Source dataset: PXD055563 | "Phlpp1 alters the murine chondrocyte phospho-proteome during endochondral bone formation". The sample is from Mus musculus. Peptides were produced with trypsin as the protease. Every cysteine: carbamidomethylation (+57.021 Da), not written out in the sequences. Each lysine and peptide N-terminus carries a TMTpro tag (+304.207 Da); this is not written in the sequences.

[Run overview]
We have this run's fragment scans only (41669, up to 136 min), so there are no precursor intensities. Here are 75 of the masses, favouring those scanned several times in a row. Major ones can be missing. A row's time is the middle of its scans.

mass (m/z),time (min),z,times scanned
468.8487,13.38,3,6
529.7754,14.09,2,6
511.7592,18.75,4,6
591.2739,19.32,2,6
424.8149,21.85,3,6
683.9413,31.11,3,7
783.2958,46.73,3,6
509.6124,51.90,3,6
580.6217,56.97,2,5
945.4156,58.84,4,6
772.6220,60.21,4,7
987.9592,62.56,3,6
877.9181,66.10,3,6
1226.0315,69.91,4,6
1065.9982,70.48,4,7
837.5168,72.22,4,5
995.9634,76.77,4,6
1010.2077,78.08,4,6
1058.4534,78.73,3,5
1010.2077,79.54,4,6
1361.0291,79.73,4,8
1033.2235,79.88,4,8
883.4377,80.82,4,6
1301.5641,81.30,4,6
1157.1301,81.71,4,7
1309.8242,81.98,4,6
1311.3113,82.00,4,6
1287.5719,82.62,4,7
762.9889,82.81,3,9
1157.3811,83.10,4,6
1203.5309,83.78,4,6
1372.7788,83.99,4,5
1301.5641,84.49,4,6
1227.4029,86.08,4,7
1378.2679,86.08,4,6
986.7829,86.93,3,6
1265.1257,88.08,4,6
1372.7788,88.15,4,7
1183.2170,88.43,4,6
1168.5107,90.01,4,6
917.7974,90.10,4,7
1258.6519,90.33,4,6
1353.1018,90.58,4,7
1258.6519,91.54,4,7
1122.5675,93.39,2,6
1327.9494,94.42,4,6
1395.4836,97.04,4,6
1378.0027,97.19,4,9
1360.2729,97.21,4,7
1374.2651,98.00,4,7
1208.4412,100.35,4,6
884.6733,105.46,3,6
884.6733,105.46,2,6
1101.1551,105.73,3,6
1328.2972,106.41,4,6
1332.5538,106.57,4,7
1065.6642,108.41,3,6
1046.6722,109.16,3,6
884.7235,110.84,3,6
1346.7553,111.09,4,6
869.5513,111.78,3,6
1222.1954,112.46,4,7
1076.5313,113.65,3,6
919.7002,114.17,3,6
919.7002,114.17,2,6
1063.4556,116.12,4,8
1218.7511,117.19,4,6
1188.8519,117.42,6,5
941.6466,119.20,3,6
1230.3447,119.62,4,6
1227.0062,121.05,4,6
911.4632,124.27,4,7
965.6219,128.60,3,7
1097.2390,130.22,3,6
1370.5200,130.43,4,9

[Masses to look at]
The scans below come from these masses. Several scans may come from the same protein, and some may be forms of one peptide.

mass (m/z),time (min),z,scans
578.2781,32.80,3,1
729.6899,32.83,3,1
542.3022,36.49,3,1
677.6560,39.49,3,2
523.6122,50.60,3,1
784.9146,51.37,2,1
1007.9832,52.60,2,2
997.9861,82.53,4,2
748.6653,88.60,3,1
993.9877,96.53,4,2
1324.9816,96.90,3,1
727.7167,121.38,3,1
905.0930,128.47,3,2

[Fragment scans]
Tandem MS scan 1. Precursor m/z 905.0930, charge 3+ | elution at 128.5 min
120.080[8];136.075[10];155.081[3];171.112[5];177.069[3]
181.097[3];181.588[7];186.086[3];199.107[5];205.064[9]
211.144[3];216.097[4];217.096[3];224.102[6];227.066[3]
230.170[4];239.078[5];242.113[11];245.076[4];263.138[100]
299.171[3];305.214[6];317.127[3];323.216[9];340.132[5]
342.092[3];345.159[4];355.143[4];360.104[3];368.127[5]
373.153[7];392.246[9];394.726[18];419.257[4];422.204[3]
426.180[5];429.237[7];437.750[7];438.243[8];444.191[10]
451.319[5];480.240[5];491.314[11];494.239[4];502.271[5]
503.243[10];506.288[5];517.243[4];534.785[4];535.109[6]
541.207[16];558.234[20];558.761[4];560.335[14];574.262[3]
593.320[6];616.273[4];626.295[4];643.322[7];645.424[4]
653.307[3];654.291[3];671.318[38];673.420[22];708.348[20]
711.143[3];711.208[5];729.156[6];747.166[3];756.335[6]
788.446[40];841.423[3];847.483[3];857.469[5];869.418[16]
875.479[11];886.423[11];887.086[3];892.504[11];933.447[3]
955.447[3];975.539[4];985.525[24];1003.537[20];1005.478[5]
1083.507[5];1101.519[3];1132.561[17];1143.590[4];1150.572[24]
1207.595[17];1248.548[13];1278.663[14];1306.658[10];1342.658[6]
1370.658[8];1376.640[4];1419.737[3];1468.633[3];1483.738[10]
Likeliest peptide: SVS(+79.97)LDSQM(+15.99)GYLPTPGSMANLPF via the M+1 peak 99%
From: B-cell CLL/lymphoma 9-like protein (Bcl9l, Q67FY2)
Peak labels: 120.08 is imm. F, 136.08 is imm. Y, 224.10 is int. PGS-H2O, 242.11 is int. PGS, 263.14 is y2, 299.17 is int. ANL, 305.21 is tag ion, 317.13 is int. MAN, 368.13 is int. M(+15.99)GY, 373.15 is int. PGSM, 392.25 is b1, 444.19 is int. PGSMA, 491.31 is b2, 558.23 is int. PGSMAN, 560.34 is b3-H3PO4, 673.42 is b4-H3PO4, 788.45 is b5-H3PO4, 875.48 is b6-H3PO4, 886.42 is b5, 933.45 is y9, 955.45 is b6-H2O, 1003.54 is b7-H3PO4, 1083.51 is b7-H2O, 1101.52 is b7, 1150.57 is b8-H3PO4, 1207.60 is b9-H3PO4, 1248.55 is b8, 1370.66 is b10-H3PO4, 1468.63 is b10, 1483.74 is b11-H3PO4

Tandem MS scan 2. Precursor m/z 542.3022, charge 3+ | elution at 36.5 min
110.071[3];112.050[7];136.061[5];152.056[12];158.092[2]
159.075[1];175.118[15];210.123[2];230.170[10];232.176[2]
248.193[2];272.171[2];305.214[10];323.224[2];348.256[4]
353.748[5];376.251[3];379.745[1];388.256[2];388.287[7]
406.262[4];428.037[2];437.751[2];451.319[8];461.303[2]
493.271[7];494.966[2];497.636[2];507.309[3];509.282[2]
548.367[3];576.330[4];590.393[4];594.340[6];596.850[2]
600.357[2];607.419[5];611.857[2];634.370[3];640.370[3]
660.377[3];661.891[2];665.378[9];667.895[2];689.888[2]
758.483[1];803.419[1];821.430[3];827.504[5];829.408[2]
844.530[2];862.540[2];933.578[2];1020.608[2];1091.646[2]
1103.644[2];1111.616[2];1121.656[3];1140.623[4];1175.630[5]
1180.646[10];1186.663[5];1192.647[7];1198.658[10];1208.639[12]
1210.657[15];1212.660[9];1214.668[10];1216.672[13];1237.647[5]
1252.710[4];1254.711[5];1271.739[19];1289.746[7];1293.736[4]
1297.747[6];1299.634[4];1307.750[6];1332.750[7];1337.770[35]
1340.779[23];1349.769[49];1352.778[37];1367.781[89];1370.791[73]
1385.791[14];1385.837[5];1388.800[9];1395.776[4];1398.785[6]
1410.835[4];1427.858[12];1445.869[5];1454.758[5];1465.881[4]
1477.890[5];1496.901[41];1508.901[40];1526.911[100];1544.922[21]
Likeliest peptide: TTSASS(+79.97)VKR 45% or TTSAS(+79.97)SVKR 40%
The doubt is over which residue is modified.
From: Microtubule-associated protein 4 (Map4, P27546)
Peak labels (top candidate): 158.09 is y1-NH3, 175.12 is y1, 305.21 is tag ion, 353.75 is y3^2+, 388.26 is y4-H3PO4^2+, 406.26 is b1, 507.31 is b2, 576.33 is b3-H2O, 590.39 is y2-NH3, 594.34 is b3, 607.42 is y2, 665.38 is b4, 821.43 is b6-H3PO4, 862.54 is y5-H3PO4, 933.58 is y6-H3PO4, 1020.61 is y7-H3PO4, 1121.66 is y8-H3PO4

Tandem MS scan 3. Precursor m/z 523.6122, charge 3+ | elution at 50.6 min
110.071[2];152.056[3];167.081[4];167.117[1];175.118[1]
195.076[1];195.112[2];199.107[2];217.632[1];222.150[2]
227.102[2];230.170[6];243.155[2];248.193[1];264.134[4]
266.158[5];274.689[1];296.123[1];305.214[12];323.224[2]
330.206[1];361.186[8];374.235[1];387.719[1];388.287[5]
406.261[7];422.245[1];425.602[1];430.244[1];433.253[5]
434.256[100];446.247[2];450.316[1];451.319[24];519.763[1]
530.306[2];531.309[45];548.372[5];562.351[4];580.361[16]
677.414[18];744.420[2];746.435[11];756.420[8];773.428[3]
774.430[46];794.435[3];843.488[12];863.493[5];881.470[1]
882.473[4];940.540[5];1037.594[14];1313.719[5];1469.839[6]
Likeliest peptide: EPPPS(+79.97)PEK 99%
From: Microtubule-associated protein 4 (Map4, P27546) (or a close relative)
Peak labels: 167.12 is int. PP-CO, 195.11 is int. PP, 199.11 is int. PE-CO, 227.10 is int. PE, 305.21 is tag ion, 330.21 is y3-H2O^2+, 406.26 is a1, 422.25 is y5-H3PO4^2+, 434.26 is b1, 451.32 is y1, 519.76 is y6^2+, 531.31 is b2, 562.35 is y2-H2O, 580.36 is y2, 677.41 is y3, 746.44 is y4-H3PO4, 794.44 is b5-H3PO4, 843.49 is y5-H3PO4, 940.54 is y6-H3PO4, 1037.59 is y7-H3PO4

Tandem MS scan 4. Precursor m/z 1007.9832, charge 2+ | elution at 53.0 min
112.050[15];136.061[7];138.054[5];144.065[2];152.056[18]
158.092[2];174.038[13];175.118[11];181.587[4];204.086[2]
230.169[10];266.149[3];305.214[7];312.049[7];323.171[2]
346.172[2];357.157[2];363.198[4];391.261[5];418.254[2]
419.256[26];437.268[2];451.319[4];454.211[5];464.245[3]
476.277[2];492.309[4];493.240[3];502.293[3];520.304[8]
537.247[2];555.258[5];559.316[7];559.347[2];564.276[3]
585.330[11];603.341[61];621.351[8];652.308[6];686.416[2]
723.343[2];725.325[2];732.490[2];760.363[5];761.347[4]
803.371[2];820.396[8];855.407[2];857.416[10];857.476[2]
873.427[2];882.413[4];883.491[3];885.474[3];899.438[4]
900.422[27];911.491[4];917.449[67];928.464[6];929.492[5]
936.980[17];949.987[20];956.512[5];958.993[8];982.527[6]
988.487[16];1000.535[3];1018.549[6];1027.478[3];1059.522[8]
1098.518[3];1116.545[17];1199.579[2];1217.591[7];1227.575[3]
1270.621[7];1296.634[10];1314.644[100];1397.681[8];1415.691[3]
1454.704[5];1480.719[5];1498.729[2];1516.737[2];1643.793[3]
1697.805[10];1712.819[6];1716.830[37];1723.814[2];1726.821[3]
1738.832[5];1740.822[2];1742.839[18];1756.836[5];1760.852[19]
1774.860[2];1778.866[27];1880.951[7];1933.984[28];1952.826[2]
Likeliest peptide: NTT(+79.97)PTGAAPPAGMTSTR 98%
From: Microtubule-associated protein 4 (Map4, P27546)
Peak labels: 158.09 is y1-NH3, 175.12 is y1, 266.15 is int. APP, 305.21 is tag ion, 323.17 is int. PPAG, 346.17 is y3-NH3, 357.16 is int. PAGM, 363.20 is y3, 391.26 is a1, 419.26 is b1, 454.21 is int. PPAGM, 464.25 is y4, 492.31 is a2, 502.29 is b2-H2O, 520.30 is b2, 555.26 is int. PPAGMT, 603.34 is b3-H3PO4, 652.31 is y6, 723.34 is y7, 803.37 is y8-NH3, 820.40 is y8, 899.44 is y9-H2O, 900.42 is y9-NH3, 917.45 is y9, 929.49 is b7-H3PO4, 958.99 is prec-H3PO4^2+, 988.49 is y10, 1000.54 is b8-H3PO4, 1027.48 is b7, 1059.52 is y11, 1098.52 is b8, 1116.55 is y12, 1199.58 is y13-H2O, 1217.59 is y13, 1296.63 is y14-H2O, 1314.64 is y14, 1397.68 is y15-H3PO4, 1498.73 is y16-H3PO4

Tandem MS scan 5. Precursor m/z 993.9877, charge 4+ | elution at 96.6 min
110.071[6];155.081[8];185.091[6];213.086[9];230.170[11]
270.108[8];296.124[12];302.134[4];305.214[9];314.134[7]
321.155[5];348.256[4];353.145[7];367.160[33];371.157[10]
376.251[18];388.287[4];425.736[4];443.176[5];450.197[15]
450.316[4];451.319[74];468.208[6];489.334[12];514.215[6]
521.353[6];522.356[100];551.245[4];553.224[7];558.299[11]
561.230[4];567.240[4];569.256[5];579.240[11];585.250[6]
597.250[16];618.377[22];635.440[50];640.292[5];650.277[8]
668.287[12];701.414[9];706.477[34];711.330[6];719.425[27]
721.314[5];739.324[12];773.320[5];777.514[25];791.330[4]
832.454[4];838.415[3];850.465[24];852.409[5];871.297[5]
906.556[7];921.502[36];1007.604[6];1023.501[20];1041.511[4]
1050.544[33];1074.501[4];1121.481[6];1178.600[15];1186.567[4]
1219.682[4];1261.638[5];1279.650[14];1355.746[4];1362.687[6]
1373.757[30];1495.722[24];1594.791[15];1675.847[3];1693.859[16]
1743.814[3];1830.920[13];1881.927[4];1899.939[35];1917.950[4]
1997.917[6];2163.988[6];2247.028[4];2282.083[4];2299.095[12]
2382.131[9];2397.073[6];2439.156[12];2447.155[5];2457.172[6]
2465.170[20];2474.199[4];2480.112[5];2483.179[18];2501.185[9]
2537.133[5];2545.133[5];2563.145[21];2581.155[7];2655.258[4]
Likeliest peptide: ALETMAEQTTDVVHS(+79.97)PSTDTTPGPDTEAALAK 45% or ALETMAEQTTDVVHSPSTDTT(+79.97)PGPDTEAALAK 25% or ALETMAEQTTDVVHSPS(+79.97)TDTTPGPDTEAALAK 15% or ALETMAEQTTDVVHSPST(+79.97)DTTPGPDTEAALAK 5%
The doubt is over which residue is modified.
From: Microtubule-associated protein 4 (Map4, P27546)
Peak labels (top candidate): 110.07 is imm. H, 155.08 is int. PG, 185.09 is int. PS, 213.09 is int. PD, 270.11 is int. GPD, 296.12 is int. PDT-H2O, 302.13 is int. TEA, 305.21 is tag ion, 314.13 is int. PDT, 348.26 is a1, 367.16 is int. PGPD, 371.16 is int. GPDT, 376.25 is b1, 443.18 is int. PDTE, 451.32 is y1, 468.21 is int. PGPDT, 489.33 is b2, 514.22 is int. PDTEA, 522.36 is y2, 585.25 is int. PDTEAA, 597.25 is int. PGPDTE, 618.38 is b3, 635.44 is y3, 701.41 is b4-H2O, 706.48 is y4, 719.43 is b4, 777.51 is y5, 832.45 is b5-H2O, 850.47 is b5, 906.56 is y6, 921.50 is b6, 1007.60 is y7, 1050.54 is b7, 1178.60 is b8, 1219.68 is y9, 1261.64 is b9-H2O, 1279.65 is b9, 1355.75 is y11-H2O, 1362.69 is b10-H2O, 1373.76 is y11, 1495.72 is b11, 1594.79 is b12, 1675.85 is b13-H2O, 1693.86 is b13, 1830.92 is b14, 1899.94 is b15-H3PO4, 1997.92 is b15, 2163.99 is b17-H2O

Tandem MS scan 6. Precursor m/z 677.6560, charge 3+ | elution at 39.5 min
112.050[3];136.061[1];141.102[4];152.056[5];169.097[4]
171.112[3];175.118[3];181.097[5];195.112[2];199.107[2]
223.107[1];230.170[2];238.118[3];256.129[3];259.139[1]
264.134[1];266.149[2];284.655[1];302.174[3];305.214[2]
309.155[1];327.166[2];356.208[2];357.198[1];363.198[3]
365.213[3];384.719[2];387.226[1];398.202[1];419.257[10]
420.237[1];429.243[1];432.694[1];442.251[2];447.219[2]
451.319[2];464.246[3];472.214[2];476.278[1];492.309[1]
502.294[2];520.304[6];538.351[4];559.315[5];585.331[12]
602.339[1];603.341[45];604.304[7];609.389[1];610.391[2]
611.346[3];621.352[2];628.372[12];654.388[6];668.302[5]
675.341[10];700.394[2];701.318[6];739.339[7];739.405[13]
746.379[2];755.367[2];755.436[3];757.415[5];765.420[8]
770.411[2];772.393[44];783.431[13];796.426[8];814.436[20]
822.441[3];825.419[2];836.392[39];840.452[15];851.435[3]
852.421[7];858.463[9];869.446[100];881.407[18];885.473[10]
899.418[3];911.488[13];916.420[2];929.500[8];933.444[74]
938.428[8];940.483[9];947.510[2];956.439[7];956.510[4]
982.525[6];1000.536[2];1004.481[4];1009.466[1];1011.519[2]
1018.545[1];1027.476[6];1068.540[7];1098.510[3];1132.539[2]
Relative to scan 4, this peptide measures about 15.99 Da heavier. Recurring here: that scan's b1, b2, b7, b8, y1, y3 and y4. Moved by the same mass: that scan's y6 to 668.30, y7 to 739.34, y8 to 836.39, y9 to 933.44, y10 to 1004.48.
Likeliest peptide: NTT(+79.97)PTGAAPPAGM(+15.99)TSTR 95%
From: Microtubule-associated protein 4 (Map4, P27546)
Peak labels: 175.12 is y1, 238.12 is int. PTG-H2O, 256.13 is int. PTG, 259.14 is y2-NH3, 266.15 is int. APP, 305.21 is tag ion, 327.17 is int. PTGA, 363.20 is y3, 398.20 is int. PTGAA, 419.26 is b1, 447.22 is y4-NH3, 464.25 is y4, 492.31 is a2, 502.29 is b2-H2O, 520.30 is b2, 603.34 is b3-H3PO4, 604.30 is y6-CH4SO, 668.30 is y6, 675.34 is y7-CH4SO, 700.39 is b4-H3PO4, 701.32 is b3, 739.34 is y7, 772.39 is y8-CH4SO, 836.39 is y8, 858.46 is b6-H3PO4, 869.45 is y9-CH4SO, 881.41 is b5-H2O, 899.42 is b5, 916.42 is y9-NH3, 929.50 is b7-H3PO4, 933.44 is y9, 938.43 is b6-H2O, 940.48 is y10-CH4SO, 956.44 is b6, 1000.54 is b8-H3PO4, 1004.48 is y10, 1009.47 is b7-H2O, 1011.52 is y11-CH4SO, 1027.48 is b7, 1068.54 is y12-CH4SO, 1098.51 is b8, 1132.54 is y12

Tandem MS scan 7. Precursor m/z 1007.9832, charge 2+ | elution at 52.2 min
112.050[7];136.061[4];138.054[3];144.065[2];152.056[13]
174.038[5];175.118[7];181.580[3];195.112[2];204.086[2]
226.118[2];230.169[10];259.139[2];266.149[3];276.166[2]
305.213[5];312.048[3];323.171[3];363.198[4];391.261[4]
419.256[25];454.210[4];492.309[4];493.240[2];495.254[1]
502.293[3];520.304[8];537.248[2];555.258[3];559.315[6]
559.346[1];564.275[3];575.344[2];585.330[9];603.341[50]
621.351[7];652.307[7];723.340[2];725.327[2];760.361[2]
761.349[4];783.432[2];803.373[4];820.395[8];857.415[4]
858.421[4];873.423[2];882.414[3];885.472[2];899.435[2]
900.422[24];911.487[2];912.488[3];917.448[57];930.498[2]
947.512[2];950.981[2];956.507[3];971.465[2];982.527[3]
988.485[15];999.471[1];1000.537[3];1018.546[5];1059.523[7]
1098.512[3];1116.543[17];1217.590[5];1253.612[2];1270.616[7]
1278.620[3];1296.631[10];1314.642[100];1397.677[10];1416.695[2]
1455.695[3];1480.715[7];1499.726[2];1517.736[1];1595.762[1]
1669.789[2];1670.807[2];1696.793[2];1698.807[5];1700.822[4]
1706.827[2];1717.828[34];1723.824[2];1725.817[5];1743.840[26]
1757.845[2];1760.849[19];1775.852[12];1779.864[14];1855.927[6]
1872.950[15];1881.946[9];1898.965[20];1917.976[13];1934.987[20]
The same precursor as scan 4. The peaks in common include scan 4's y7, y8, y9, y10, y11, y12, y13 and y14.
Likeliest peptide: NTT(+79.97)PTGAAPPAGMTSTR 99%
From: Microtubule-associated protein 4 (Map4, P27546)
Peak labels: 175.12 is y1, 195.11 is int. PP, 226.12 is int. PAG, 259.14 is y2-NH3, 266.15 is int. APP, 276.17 is y2, 305.21 is tag ion, 323.17 is int. PPAG, 363.20 is y3, 391.26 is a1, 419.26 is b1, 454.21 is int. PPAGM, 492.31 is a2, 495.25 is int. PTGAAP, 502.29 is b2-H2O, 520.30 is b2, 555.26 is int. PPAGMT, 603.34 is b3-H3PO4, 652.31 is y6, 723.34 is y7, 803.37 is y8-NH3, 820.40 is y8, 900.42 is y9-NH3, 917.45 is y9, 971.47 is y10-NH3, 988.49 is y10, 999.47 is prec-NH3^2+, 1000.54 is b8-H3PO4, 1059.52 is y11, 1098.51 is b8, 1116.54 is y12, 1217.59 is y13, 1296.63 is y14-H2O, 1314.64 is y14, 1397.68 is y15-H3PO4

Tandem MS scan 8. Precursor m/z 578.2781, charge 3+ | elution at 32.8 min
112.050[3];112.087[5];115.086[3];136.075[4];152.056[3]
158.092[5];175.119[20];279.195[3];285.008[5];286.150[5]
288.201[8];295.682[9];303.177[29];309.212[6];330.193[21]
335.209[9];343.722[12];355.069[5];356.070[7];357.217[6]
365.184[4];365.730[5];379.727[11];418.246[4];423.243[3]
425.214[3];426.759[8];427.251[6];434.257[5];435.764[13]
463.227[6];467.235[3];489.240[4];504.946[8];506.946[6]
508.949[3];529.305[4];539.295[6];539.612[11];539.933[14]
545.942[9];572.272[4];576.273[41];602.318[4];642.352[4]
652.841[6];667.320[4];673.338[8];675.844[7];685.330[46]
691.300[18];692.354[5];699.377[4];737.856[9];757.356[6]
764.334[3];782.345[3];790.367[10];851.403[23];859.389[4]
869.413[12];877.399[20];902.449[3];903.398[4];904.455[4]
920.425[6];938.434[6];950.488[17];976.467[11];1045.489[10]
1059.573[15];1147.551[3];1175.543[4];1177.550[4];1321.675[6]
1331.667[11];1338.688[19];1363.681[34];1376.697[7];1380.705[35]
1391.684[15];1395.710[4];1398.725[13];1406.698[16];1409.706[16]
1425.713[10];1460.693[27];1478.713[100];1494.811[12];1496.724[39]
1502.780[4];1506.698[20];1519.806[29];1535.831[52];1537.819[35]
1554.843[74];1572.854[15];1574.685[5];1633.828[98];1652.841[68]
Likeliest peptide: ERS(+79.97)VSVDSGEQR 99%
From: B-cell CLL/lymphoma 9-like protein (Bcl9l, Q67FY2)
Peak labels: 112.09 is imm. R-NH3, 158.09 is y1-NH3, 175.12 is y1, 286.15 is y2-NH3, 295.68 is b2^2+, 303.18 is y2, 330.19 is b3-H3PO4^2+, 379.73 is b4-H3PO4^2+, 423.24 is b5-H3PO4^2+, 434.26 is b1, 463.23 is b5-H2O^2+, 489.24 is y4, 572.27 is prec-H2O^3+, 576.27 is y5, 602.32 is b9-H3PO4^2+, 691.30 is y6, 757.36 is b3, 790.37 is y7, 859.39 is y8-H2O, 877.40 is y8, 976.47 is y9, 1045.49 is y10-H3PO4, 1059.57 is b7-H3PO4

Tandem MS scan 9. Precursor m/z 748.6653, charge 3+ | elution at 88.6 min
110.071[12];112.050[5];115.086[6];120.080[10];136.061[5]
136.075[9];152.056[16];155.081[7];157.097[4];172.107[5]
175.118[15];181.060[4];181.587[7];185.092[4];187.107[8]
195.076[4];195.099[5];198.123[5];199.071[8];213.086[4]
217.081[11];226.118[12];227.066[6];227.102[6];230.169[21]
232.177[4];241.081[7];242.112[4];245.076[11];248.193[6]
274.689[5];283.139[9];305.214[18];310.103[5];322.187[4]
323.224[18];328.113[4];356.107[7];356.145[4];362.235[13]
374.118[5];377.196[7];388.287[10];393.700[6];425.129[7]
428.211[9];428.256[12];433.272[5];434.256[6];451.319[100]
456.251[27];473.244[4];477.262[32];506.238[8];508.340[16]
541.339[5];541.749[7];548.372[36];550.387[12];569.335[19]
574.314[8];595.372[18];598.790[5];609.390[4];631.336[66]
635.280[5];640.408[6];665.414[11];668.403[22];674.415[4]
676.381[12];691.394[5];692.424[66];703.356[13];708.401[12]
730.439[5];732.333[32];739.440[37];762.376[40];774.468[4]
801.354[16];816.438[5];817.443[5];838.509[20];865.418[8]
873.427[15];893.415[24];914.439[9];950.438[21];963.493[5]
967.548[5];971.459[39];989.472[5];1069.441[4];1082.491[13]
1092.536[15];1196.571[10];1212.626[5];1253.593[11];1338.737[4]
Likeliest peptide: GPGDMMGPQGLS(+79.97)PEEMAR 99%
From: B-cell CLL/lymphoma 9-like protein (Bcl9l, Q67FY2)
Peak labels: 175.12 is y1, 283.14 is int. GPQ, 305.21 is tag ion, 356.15 is int. PEE, 362.24 is b1, 377.20 is y3, 506.24 is y4, 598.79 is y11-H3PO4^2+, 631.34 is b4, 635.28 is y5, 732.33 is y6, 762.38 is b5, 801.35 is y7-H3PO4, 865.42 is a6, 893.42 is b6, 914.44 is y8-H3PO4, 950.44 is b7, 971.46 is y9-H3PO4, 1069.44 is y9, 1196.57 is y11-H3PO4, 1253.59 is y12-H3PO4

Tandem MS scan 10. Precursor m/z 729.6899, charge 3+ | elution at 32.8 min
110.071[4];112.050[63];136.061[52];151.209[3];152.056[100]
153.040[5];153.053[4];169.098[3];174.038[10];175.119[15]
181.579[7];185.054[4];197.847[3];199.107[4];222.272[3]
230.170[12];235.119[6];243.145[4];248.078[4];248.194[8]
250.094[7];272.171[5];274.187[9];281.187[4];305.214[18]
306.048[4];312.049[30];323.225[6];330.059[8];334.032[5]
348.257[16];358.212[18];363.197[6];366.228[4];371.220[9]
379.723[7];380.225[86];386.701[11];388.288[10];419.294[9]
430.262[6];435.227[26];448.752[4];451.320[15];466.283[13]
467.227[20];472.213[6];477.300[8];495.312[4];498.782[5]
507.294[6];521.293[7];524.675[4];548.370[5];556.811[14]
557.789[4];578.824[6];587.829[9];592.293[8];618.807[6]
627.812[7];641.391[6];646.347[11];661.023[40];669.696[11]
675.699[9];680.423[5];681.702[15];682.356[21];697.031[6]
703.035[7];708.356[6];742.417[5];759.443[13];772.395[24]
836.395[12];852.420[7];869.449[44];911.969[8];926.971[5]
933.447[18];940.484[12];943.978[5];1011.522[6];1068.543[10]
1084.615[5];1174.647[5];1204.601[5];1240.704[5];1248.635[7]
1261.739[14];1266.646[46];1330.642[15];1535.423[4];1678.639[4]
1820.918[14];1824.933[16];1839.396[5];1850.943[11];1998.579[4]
Compared with scan 6, the neutral mass is about 156.10 Da heavier. Shared peaks include that scan's y1, y3, y8 and y9.
Likeliest peptide: RNTT(+79.97)PTGAAPPAGM(+15.99)TSTR 85%
From: Microtubule-associated protein 4 (Map4, P27546)
Peak labels: 175.12 is y1, 305.21 is tag ion, 363.20 is y3, 380.23 is b4-H3PO4^2+, 435.23 is y9-CH4SO^2+, 467.23 is y9^2+, 578.82 is b9-H3PO4^2+, 592.29 is b8^2+, 618.81 is b9-H2O^2+, 627.81 is b9^2+, 697.03 is prec-H3PO4^3+, 708.36 is prec-CH4SO^3+, 759.44 is b4-H3PO4, 772.40 is y8-CH4SO, 836.40 is y8, 869.45 is y9-CH4SO, 933.45 is y9, 940.48 is y10-CH4SO, 1011.52 is y11-CH4SO, 1068.54 is y12-CH4SO, 1266.65 is y14-CH4SO, 1330.64 is y14

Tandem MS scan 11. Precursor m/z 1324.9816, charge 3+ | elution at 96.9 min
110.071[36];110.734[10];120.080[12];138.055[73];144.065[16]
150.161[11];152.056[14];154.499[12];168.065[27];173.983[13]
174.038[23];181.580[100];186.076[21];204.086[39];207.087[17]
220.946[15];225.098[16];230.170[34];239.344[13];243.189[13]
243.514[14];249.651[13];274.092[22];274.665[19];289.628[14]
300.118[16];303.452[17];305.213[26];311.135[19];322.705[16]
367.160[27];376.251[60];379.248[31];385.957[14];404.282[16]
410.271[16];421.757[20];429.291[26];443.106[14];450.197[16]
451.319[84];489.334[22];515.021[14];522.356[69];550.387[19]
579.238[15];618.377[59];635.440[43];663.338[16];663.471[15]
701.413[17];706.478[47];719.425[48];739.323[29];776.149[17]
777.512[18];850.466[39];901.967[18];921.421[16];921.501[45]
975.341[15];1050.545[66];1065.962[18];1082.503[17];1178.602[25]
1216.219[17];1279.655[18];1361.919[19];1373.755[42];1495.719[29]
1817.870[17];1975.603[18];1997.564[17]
Likeliest peptide: ALETMAEQTTDVVHS(+79.97)PSTDTTPGPDTEAALAK 60% or ALETMAEQTTDVVHSPSTDTT(+79.97)PGPDTEAALAK 20% or ALETMAEQTTDVVHSPS(+79.97)TDTTPGPDTEAALAK 10%
The doubt is over which residue is modified.
From: Microtubule-associated protein 4 (Map4, P27546)
Peak labels (top candidate): 110.07 is imm. H, 305.21 is tag ion, 367.16 is int. PGPD, 376.25 is b1, 451.32 is y1, 489.33 is b2, 522.36 is y2, 618.38 is b3, 635.44 is y3, 701.41 is b4-H2O, 706.48 is y4, 719.43 is b4, 777.51 is y5, 850.47 is b5, 921.50 is b6, 1050.55 is b7, 1082.50 is b17-H2O^2+, 1178.60 is b8, 1279.66 is b9, 1373.76 is y11, 1495.72 is b11

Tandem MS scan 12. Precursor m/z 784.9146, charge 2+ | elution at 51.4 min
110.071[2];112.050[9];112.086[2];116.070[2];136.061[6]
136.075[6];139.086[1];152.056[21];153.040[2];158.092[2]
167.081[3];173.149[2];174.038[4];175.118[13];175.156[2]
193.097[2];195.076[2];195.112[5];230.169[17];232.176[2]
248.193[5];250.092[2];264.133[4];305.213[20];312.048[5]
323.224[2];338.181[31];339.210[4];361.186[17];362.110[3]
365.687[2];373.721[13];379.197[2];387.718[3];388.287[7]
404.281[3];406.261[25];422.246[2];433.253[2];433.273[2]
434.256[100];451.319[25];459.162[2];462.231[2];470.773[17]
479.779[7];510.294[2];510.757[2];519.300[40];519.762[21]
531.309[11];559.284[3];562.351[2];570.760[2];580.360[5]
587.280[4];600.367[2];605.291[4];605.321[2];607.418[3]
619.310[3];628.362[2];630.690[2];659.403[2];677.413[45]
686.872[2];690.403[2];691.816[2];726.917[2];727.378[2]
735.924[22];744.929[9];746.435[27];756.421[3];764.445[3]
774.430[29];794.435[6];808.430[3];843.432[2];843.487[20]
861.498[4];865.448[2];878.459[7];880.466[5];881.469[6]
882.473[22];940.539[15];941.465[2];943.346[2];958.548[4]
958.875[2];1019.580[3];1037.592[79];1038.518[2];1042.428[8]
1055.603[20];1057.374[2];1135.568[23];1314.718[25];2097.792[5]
The same neutral mass as scan 3, at another charge. Recurring here: scan 3's b1, b2, y1, y2, y3 and y6^2+.
Likeliest peptide: EPPPS(+79.97)PEK 99%
From: Microtubule-associated protein 4 (Map4, P27546) (or a close relative)
Peak labels: 195.11 is int. PP, 305.21 is tag ion, 362.11 is int. PPS(+79.97), 373.72 is y4-H3PO4^2+, 406.26 is a1, 422.25 is y5-H3PO4^2+, 434.26 is b1, 451.32 is y1, 459.16 is int. PPPS(+79.97), 462.23 is y5-H2O^2+, 470.77 is y6-H3PO4^2+, 510.76 is y6-H2O^2+, 519.30 is y7-H3PO4^2+, 519.76 is y6^2+, 531.31 is b2, 559.28 is y7-H2O^2+, 562.35 is y2-H2O, 580.36 is y2, 600.37 is a3, 628.36 is b3, 659.40 is y3-H2O, 677.41 is y3, 735.92 is prec-H3PO4^2+, 746.44 is y4-H3PO4, 794.44 is b5-H3PO4, 843.49 is y5-H3PO4, 940.54 is y6-H3PO4, 941.47 is y5, 1037.59 is y7-H3PO4, 1038.52 is y6, 1135.57 is y7

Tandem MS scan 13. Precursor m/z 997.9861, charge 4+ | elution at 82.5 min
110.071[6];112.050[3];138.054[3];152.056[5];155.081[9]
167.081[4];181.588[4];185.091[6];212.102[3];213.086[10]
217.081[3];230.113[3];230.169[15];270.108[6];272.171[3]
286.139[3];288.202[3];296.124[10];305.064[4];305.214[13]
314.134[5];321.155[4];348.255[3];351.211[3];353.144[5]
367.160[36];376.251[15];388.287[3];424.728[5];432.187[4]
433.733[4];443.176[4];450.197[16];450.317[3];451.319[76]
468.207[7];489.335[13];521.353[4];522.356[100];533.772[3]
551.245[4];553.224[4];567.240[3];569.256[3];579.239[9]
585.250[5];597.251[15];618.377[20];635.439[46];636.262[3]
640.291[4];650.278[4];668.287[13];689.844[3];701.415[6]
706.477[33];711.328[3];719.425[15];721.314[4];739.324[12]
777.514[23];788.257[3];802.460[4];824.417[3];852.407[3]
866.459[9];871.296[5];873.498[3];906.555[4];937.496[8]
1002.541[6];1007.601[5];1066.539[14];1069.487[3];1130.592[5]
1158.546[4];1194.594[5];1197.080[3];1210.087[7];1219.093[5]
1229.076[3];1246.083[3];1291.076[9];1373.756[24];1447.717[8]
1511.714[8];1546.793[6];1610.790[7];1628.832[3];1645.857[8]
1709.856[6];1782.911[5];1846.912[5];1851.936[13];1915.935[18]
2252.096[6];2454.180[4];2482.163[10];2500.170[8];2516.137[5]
Likeliest peptide: ALETM(+15.99)AEQTTDVVHS(+79.97)PSTDTTPGPDTEAALAK 85% or ALETM(+15.99)AEQTTDVVHSPS(+79.97)TDTTPGPDTEAALAK 5%
The doubt is over which residue is modified.
From: Microtubule-associated protein 4 (Map4, P27546)
Peak labels (top candidate): 110.07 is imm. H, 155.08 is int. PG, 167.08 is int. PS-H2O, 185.09 is int. PS, 212.10 is int. QT-H2O, 213.09 is int. PD, 217.08 is int. TD, 230.11 is int. QT, 270.11 is int. GPD, 286.14 is int. PST, 296.12 is int. PDT-H2O, 305.06 is int. HS(+79.97), 305.21 is tag ion, 314.13 is int. PDT, 348.26 is a1, 367.16 is int. PGPD, 376.25 is b1, 443.18 is int. PDTE, 451.32 is y1, 468.21 is int. PGPDT, 489.34 is b2, 522.36 is y2, 585.25 is int. PDTEAA, 597.25 is int. PGPDTE, 618.38 is b3, 635.44 is y3, 701.42 is b4-H2O, 706.48 is y4, 719.43 is b4, 777.51 is y5, 802.46 is b5-CH4SO, 866.46 is b5, 873.50 is b6-CH4SO, 906.56 is y6, 937.50 is b6, 1002.54 is b7-CH4SO, 1007.60 is y7, 1066.54 is b7, 1130.59 is b8-CH4SO, 1158.55 is b19-H3PO4^2+, 1194.59 is b8, 1373.76 is y11, 1447.72 is b11-CH4SO, 1511.71 is b11, 1546.79 is b12-CH4SO, 1610.79 is b12, 1645.86 is b13-CH4SO, 1709.86 is b13, 1782.91 is b14-CH4SO, 1846.91 is b14, 1915.94 is b15-H3PO4

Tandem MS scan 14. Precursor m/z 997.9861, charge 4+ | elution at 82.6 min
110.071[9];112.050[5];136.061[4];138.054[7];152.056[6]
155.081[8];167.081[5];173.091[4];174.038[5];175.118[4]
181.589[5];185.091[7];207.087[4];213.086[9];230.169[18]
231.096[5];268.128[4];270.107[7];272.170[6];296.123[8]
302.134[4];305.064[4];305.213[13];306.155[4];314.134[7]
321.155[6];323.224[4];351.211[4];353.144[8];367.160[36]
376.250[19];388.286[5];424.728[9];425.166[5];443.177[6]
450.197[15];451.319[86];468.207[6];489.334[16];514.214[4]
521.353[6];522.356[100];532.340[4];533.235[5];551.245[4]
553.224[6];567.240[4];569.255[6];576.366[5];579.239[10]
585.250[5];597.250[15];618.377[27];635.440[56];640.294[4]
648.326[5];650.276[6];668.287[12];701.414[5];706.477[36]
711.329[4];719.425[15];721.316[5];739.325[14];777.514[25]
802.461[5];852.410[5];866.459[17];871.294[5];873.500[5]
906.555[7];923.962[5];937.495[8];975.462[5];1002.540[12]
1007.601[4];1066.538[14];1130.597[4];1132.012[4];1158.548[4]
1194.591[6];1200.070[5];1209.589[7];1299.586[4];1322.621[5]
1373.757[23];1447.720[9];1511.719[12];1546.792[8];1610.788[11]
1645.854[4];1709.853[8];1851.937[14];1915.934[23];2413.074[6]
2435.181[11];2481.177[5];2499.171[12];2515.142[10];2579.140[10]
Same precursor as scan 13 and at about the same time. The peaks in common include scan 13's y1, y2, y3, y4, y5, y6, y7 and y11.
Likeliest peptide: ALETM(+15.99)AEQTTDVVHS(+79.97)PSTDTTPGPDTEAALAK 80% or ALETM(+15.99)AEQTTDVVHSPS(+79.97)TDTTPGPDTEAALAK 10%
The doubt is over which residue is modified.
From: Microtubule-associated protein 4 (Map4, P27546)
Peak labels (top candidate): 110.07 is imm. H, 155.08 is int. PG, 167.08 is int. PS-H2O, 185.09 is int. PS, 213.09 is int. PD, 231.10 is int. ET, 270.11 is int. GPD, 296.12 is int. PDT-H2O, 302.13 is int. TEA, 305.06 is int. HS(+79.97), 305.21 is tag ion, 314.13 is int. PDT, 367.16 is int. PGPD, 376.25 is b1, 443.18 is int. PDTE, 451.32 is y1, 468.21 is int. PGPDT, 489.33 is b2, 514.21 is int. PDTEA, 522.36 is y2, 585.25 is int. PDTEAA, 597.25 is int. PGPDTE, 618.38 is b3, 635.44 is y3, 701.41 is b4-H2O, 706.48 is y4, 719.43 is b4, 777.51 is y5, 802.46 is b5-CH4SO, 866.46 is b5, 873.50 is b6-CH4SO, 906.56 is y6, 923.96 is b14^2+, 937.50 is b6, 1002.54 is b7-CH4SO, 1007.60 is y7, 1066.54 is b7, 1130.60 is b8-CH4SO, 1158.55 is b19-H3PO4^2+, 1194.59 is b8, 1299.59 is b21-H2O^2+, 1373.76 is y11, 1447.72 is b11-CH4SO, 1511.72 is b11, 1546.79 is b12-CH4SO, 1610.79 is b12, 1645.85 is b13-CH4SO, 1709.85 is b13, 1915.93 is b15-H3PO4

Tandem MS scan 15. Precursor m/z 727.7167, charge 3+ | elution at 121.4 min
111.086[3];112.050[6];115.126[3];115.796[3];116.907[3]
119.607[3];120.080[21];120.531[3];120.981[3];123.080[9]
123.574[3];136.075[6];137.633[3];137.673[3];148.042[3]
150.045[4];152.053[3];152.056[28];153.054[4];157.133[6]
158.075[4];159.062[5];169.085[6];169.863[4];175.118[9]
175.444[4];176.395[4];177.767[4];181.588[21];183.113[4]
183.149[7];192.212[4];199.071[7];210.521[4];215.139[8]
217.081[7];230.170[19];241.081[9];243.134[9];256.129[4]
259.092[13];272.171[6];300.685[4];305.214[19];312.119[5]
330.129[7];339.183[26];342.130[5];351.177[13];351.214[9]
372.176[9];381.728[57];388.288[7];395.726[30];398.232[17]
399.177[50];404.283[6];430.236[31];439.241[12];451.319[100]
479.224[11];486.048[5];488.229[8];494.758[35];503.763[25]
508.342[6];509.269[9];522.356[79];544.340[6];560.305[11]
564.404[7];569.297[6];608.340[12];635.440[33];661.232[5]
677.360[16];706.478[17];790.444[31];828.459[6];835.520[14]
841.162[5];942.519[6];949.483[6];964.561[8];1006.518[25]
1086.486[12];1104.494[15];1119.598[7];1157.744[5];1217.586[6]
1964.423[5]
Likeliest peptide: GM(+15.99)VS(+79.97)LSEIEEALAK 99%
From: Microtubule-associated protein 4 (Map4, P27546)
Peak labels: 305.21 is tag ion, 312.12 is int. EEA-H2O, 330.13 is int. EEA, 372.18 is int. EIE, 451.32 is y1, 509.27 is b2, 522.36 is y2, 544.34 is b3-CH4SO, 608.34 is b3, 635.44 is y3, 677.36 is b4-H3PO4, 706.48 is y4, 790.44 is b5-H3PO4, 835.52 is y5, 964.56 is y6, 1006.52 is b7-H3PO4, 1086.49 is b7-H2O, 1104.49 is b7, 1119.60 is b8-H3PO4, 1217.59 is b8

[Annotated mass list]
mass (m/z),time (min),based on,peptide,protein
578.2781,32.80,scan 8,ERS(+79.97)VSVDSGEQR,Bcl9l
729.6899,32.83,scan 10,RNTT(+79.97)PTGAAPPAGM(+15.99)TSTR,Map4
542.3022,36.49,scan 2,TTSASS(+79.97)VKR (site uncertain),Map4
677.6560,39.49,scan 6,NTT(+79.97)PTGAAPPAGM(+15.99)TSTR,Map4
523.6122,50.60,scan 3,EPPPS(+79.97)PEK,Map4 (or a close relative)
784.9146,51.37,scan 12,EPPPS(+79.97)PEK,Map4 (or a close relative)
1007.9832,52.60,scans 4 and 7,NTT(+79.97)PTGAAPPAGMTSTR,Map4
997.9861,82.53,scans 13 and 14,ALETM(+15.99)AEQTTDVVHS(+79.97)PSTDTTPGPDTEAALAK (site uncertain),Map4
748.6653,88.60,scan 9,GPGDMMGPQGLS(+79.97)PEEMAR,Bcl9l
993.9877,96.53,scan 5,ALETMAEQTTDVVHS(+79.97)PSTDTTPGPDTEAALAK (site uncertain),Map4
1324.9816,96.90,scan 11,ALETMAEQTTDVVHS(+79.97)PSTDTTPGPDTEAALAK (site uncertain),Map4
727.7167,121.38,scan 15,GM(+15.99)VS(+79.97)LSEIEEALAK,Map4
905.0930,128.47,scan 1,SVS(+79.97)LDSQM(+15.99)GYLPTPGSMANLPF via the M+1 peak,Bcl9l

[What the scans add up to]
- Scans 1, 8 and 9: 3 peptides of B-cell CLL/lymphoma 9-like protein (Bcl9l, Q67FY2). These scans cover residues 114-125, 799-816 and 1473-1494 of its 1494 residues.
- Scans 2, 3, 4, 5, 6, 7, 10, 11, 12, 13, 14 and 15: 6 peptides of Microtubule-associated protein 4 (Map4, P27546). These scans cover residues 240-271, 378-391, 663-670 and 836-861 of its 1125 residues. 1 of the peptides could also come from a close relative.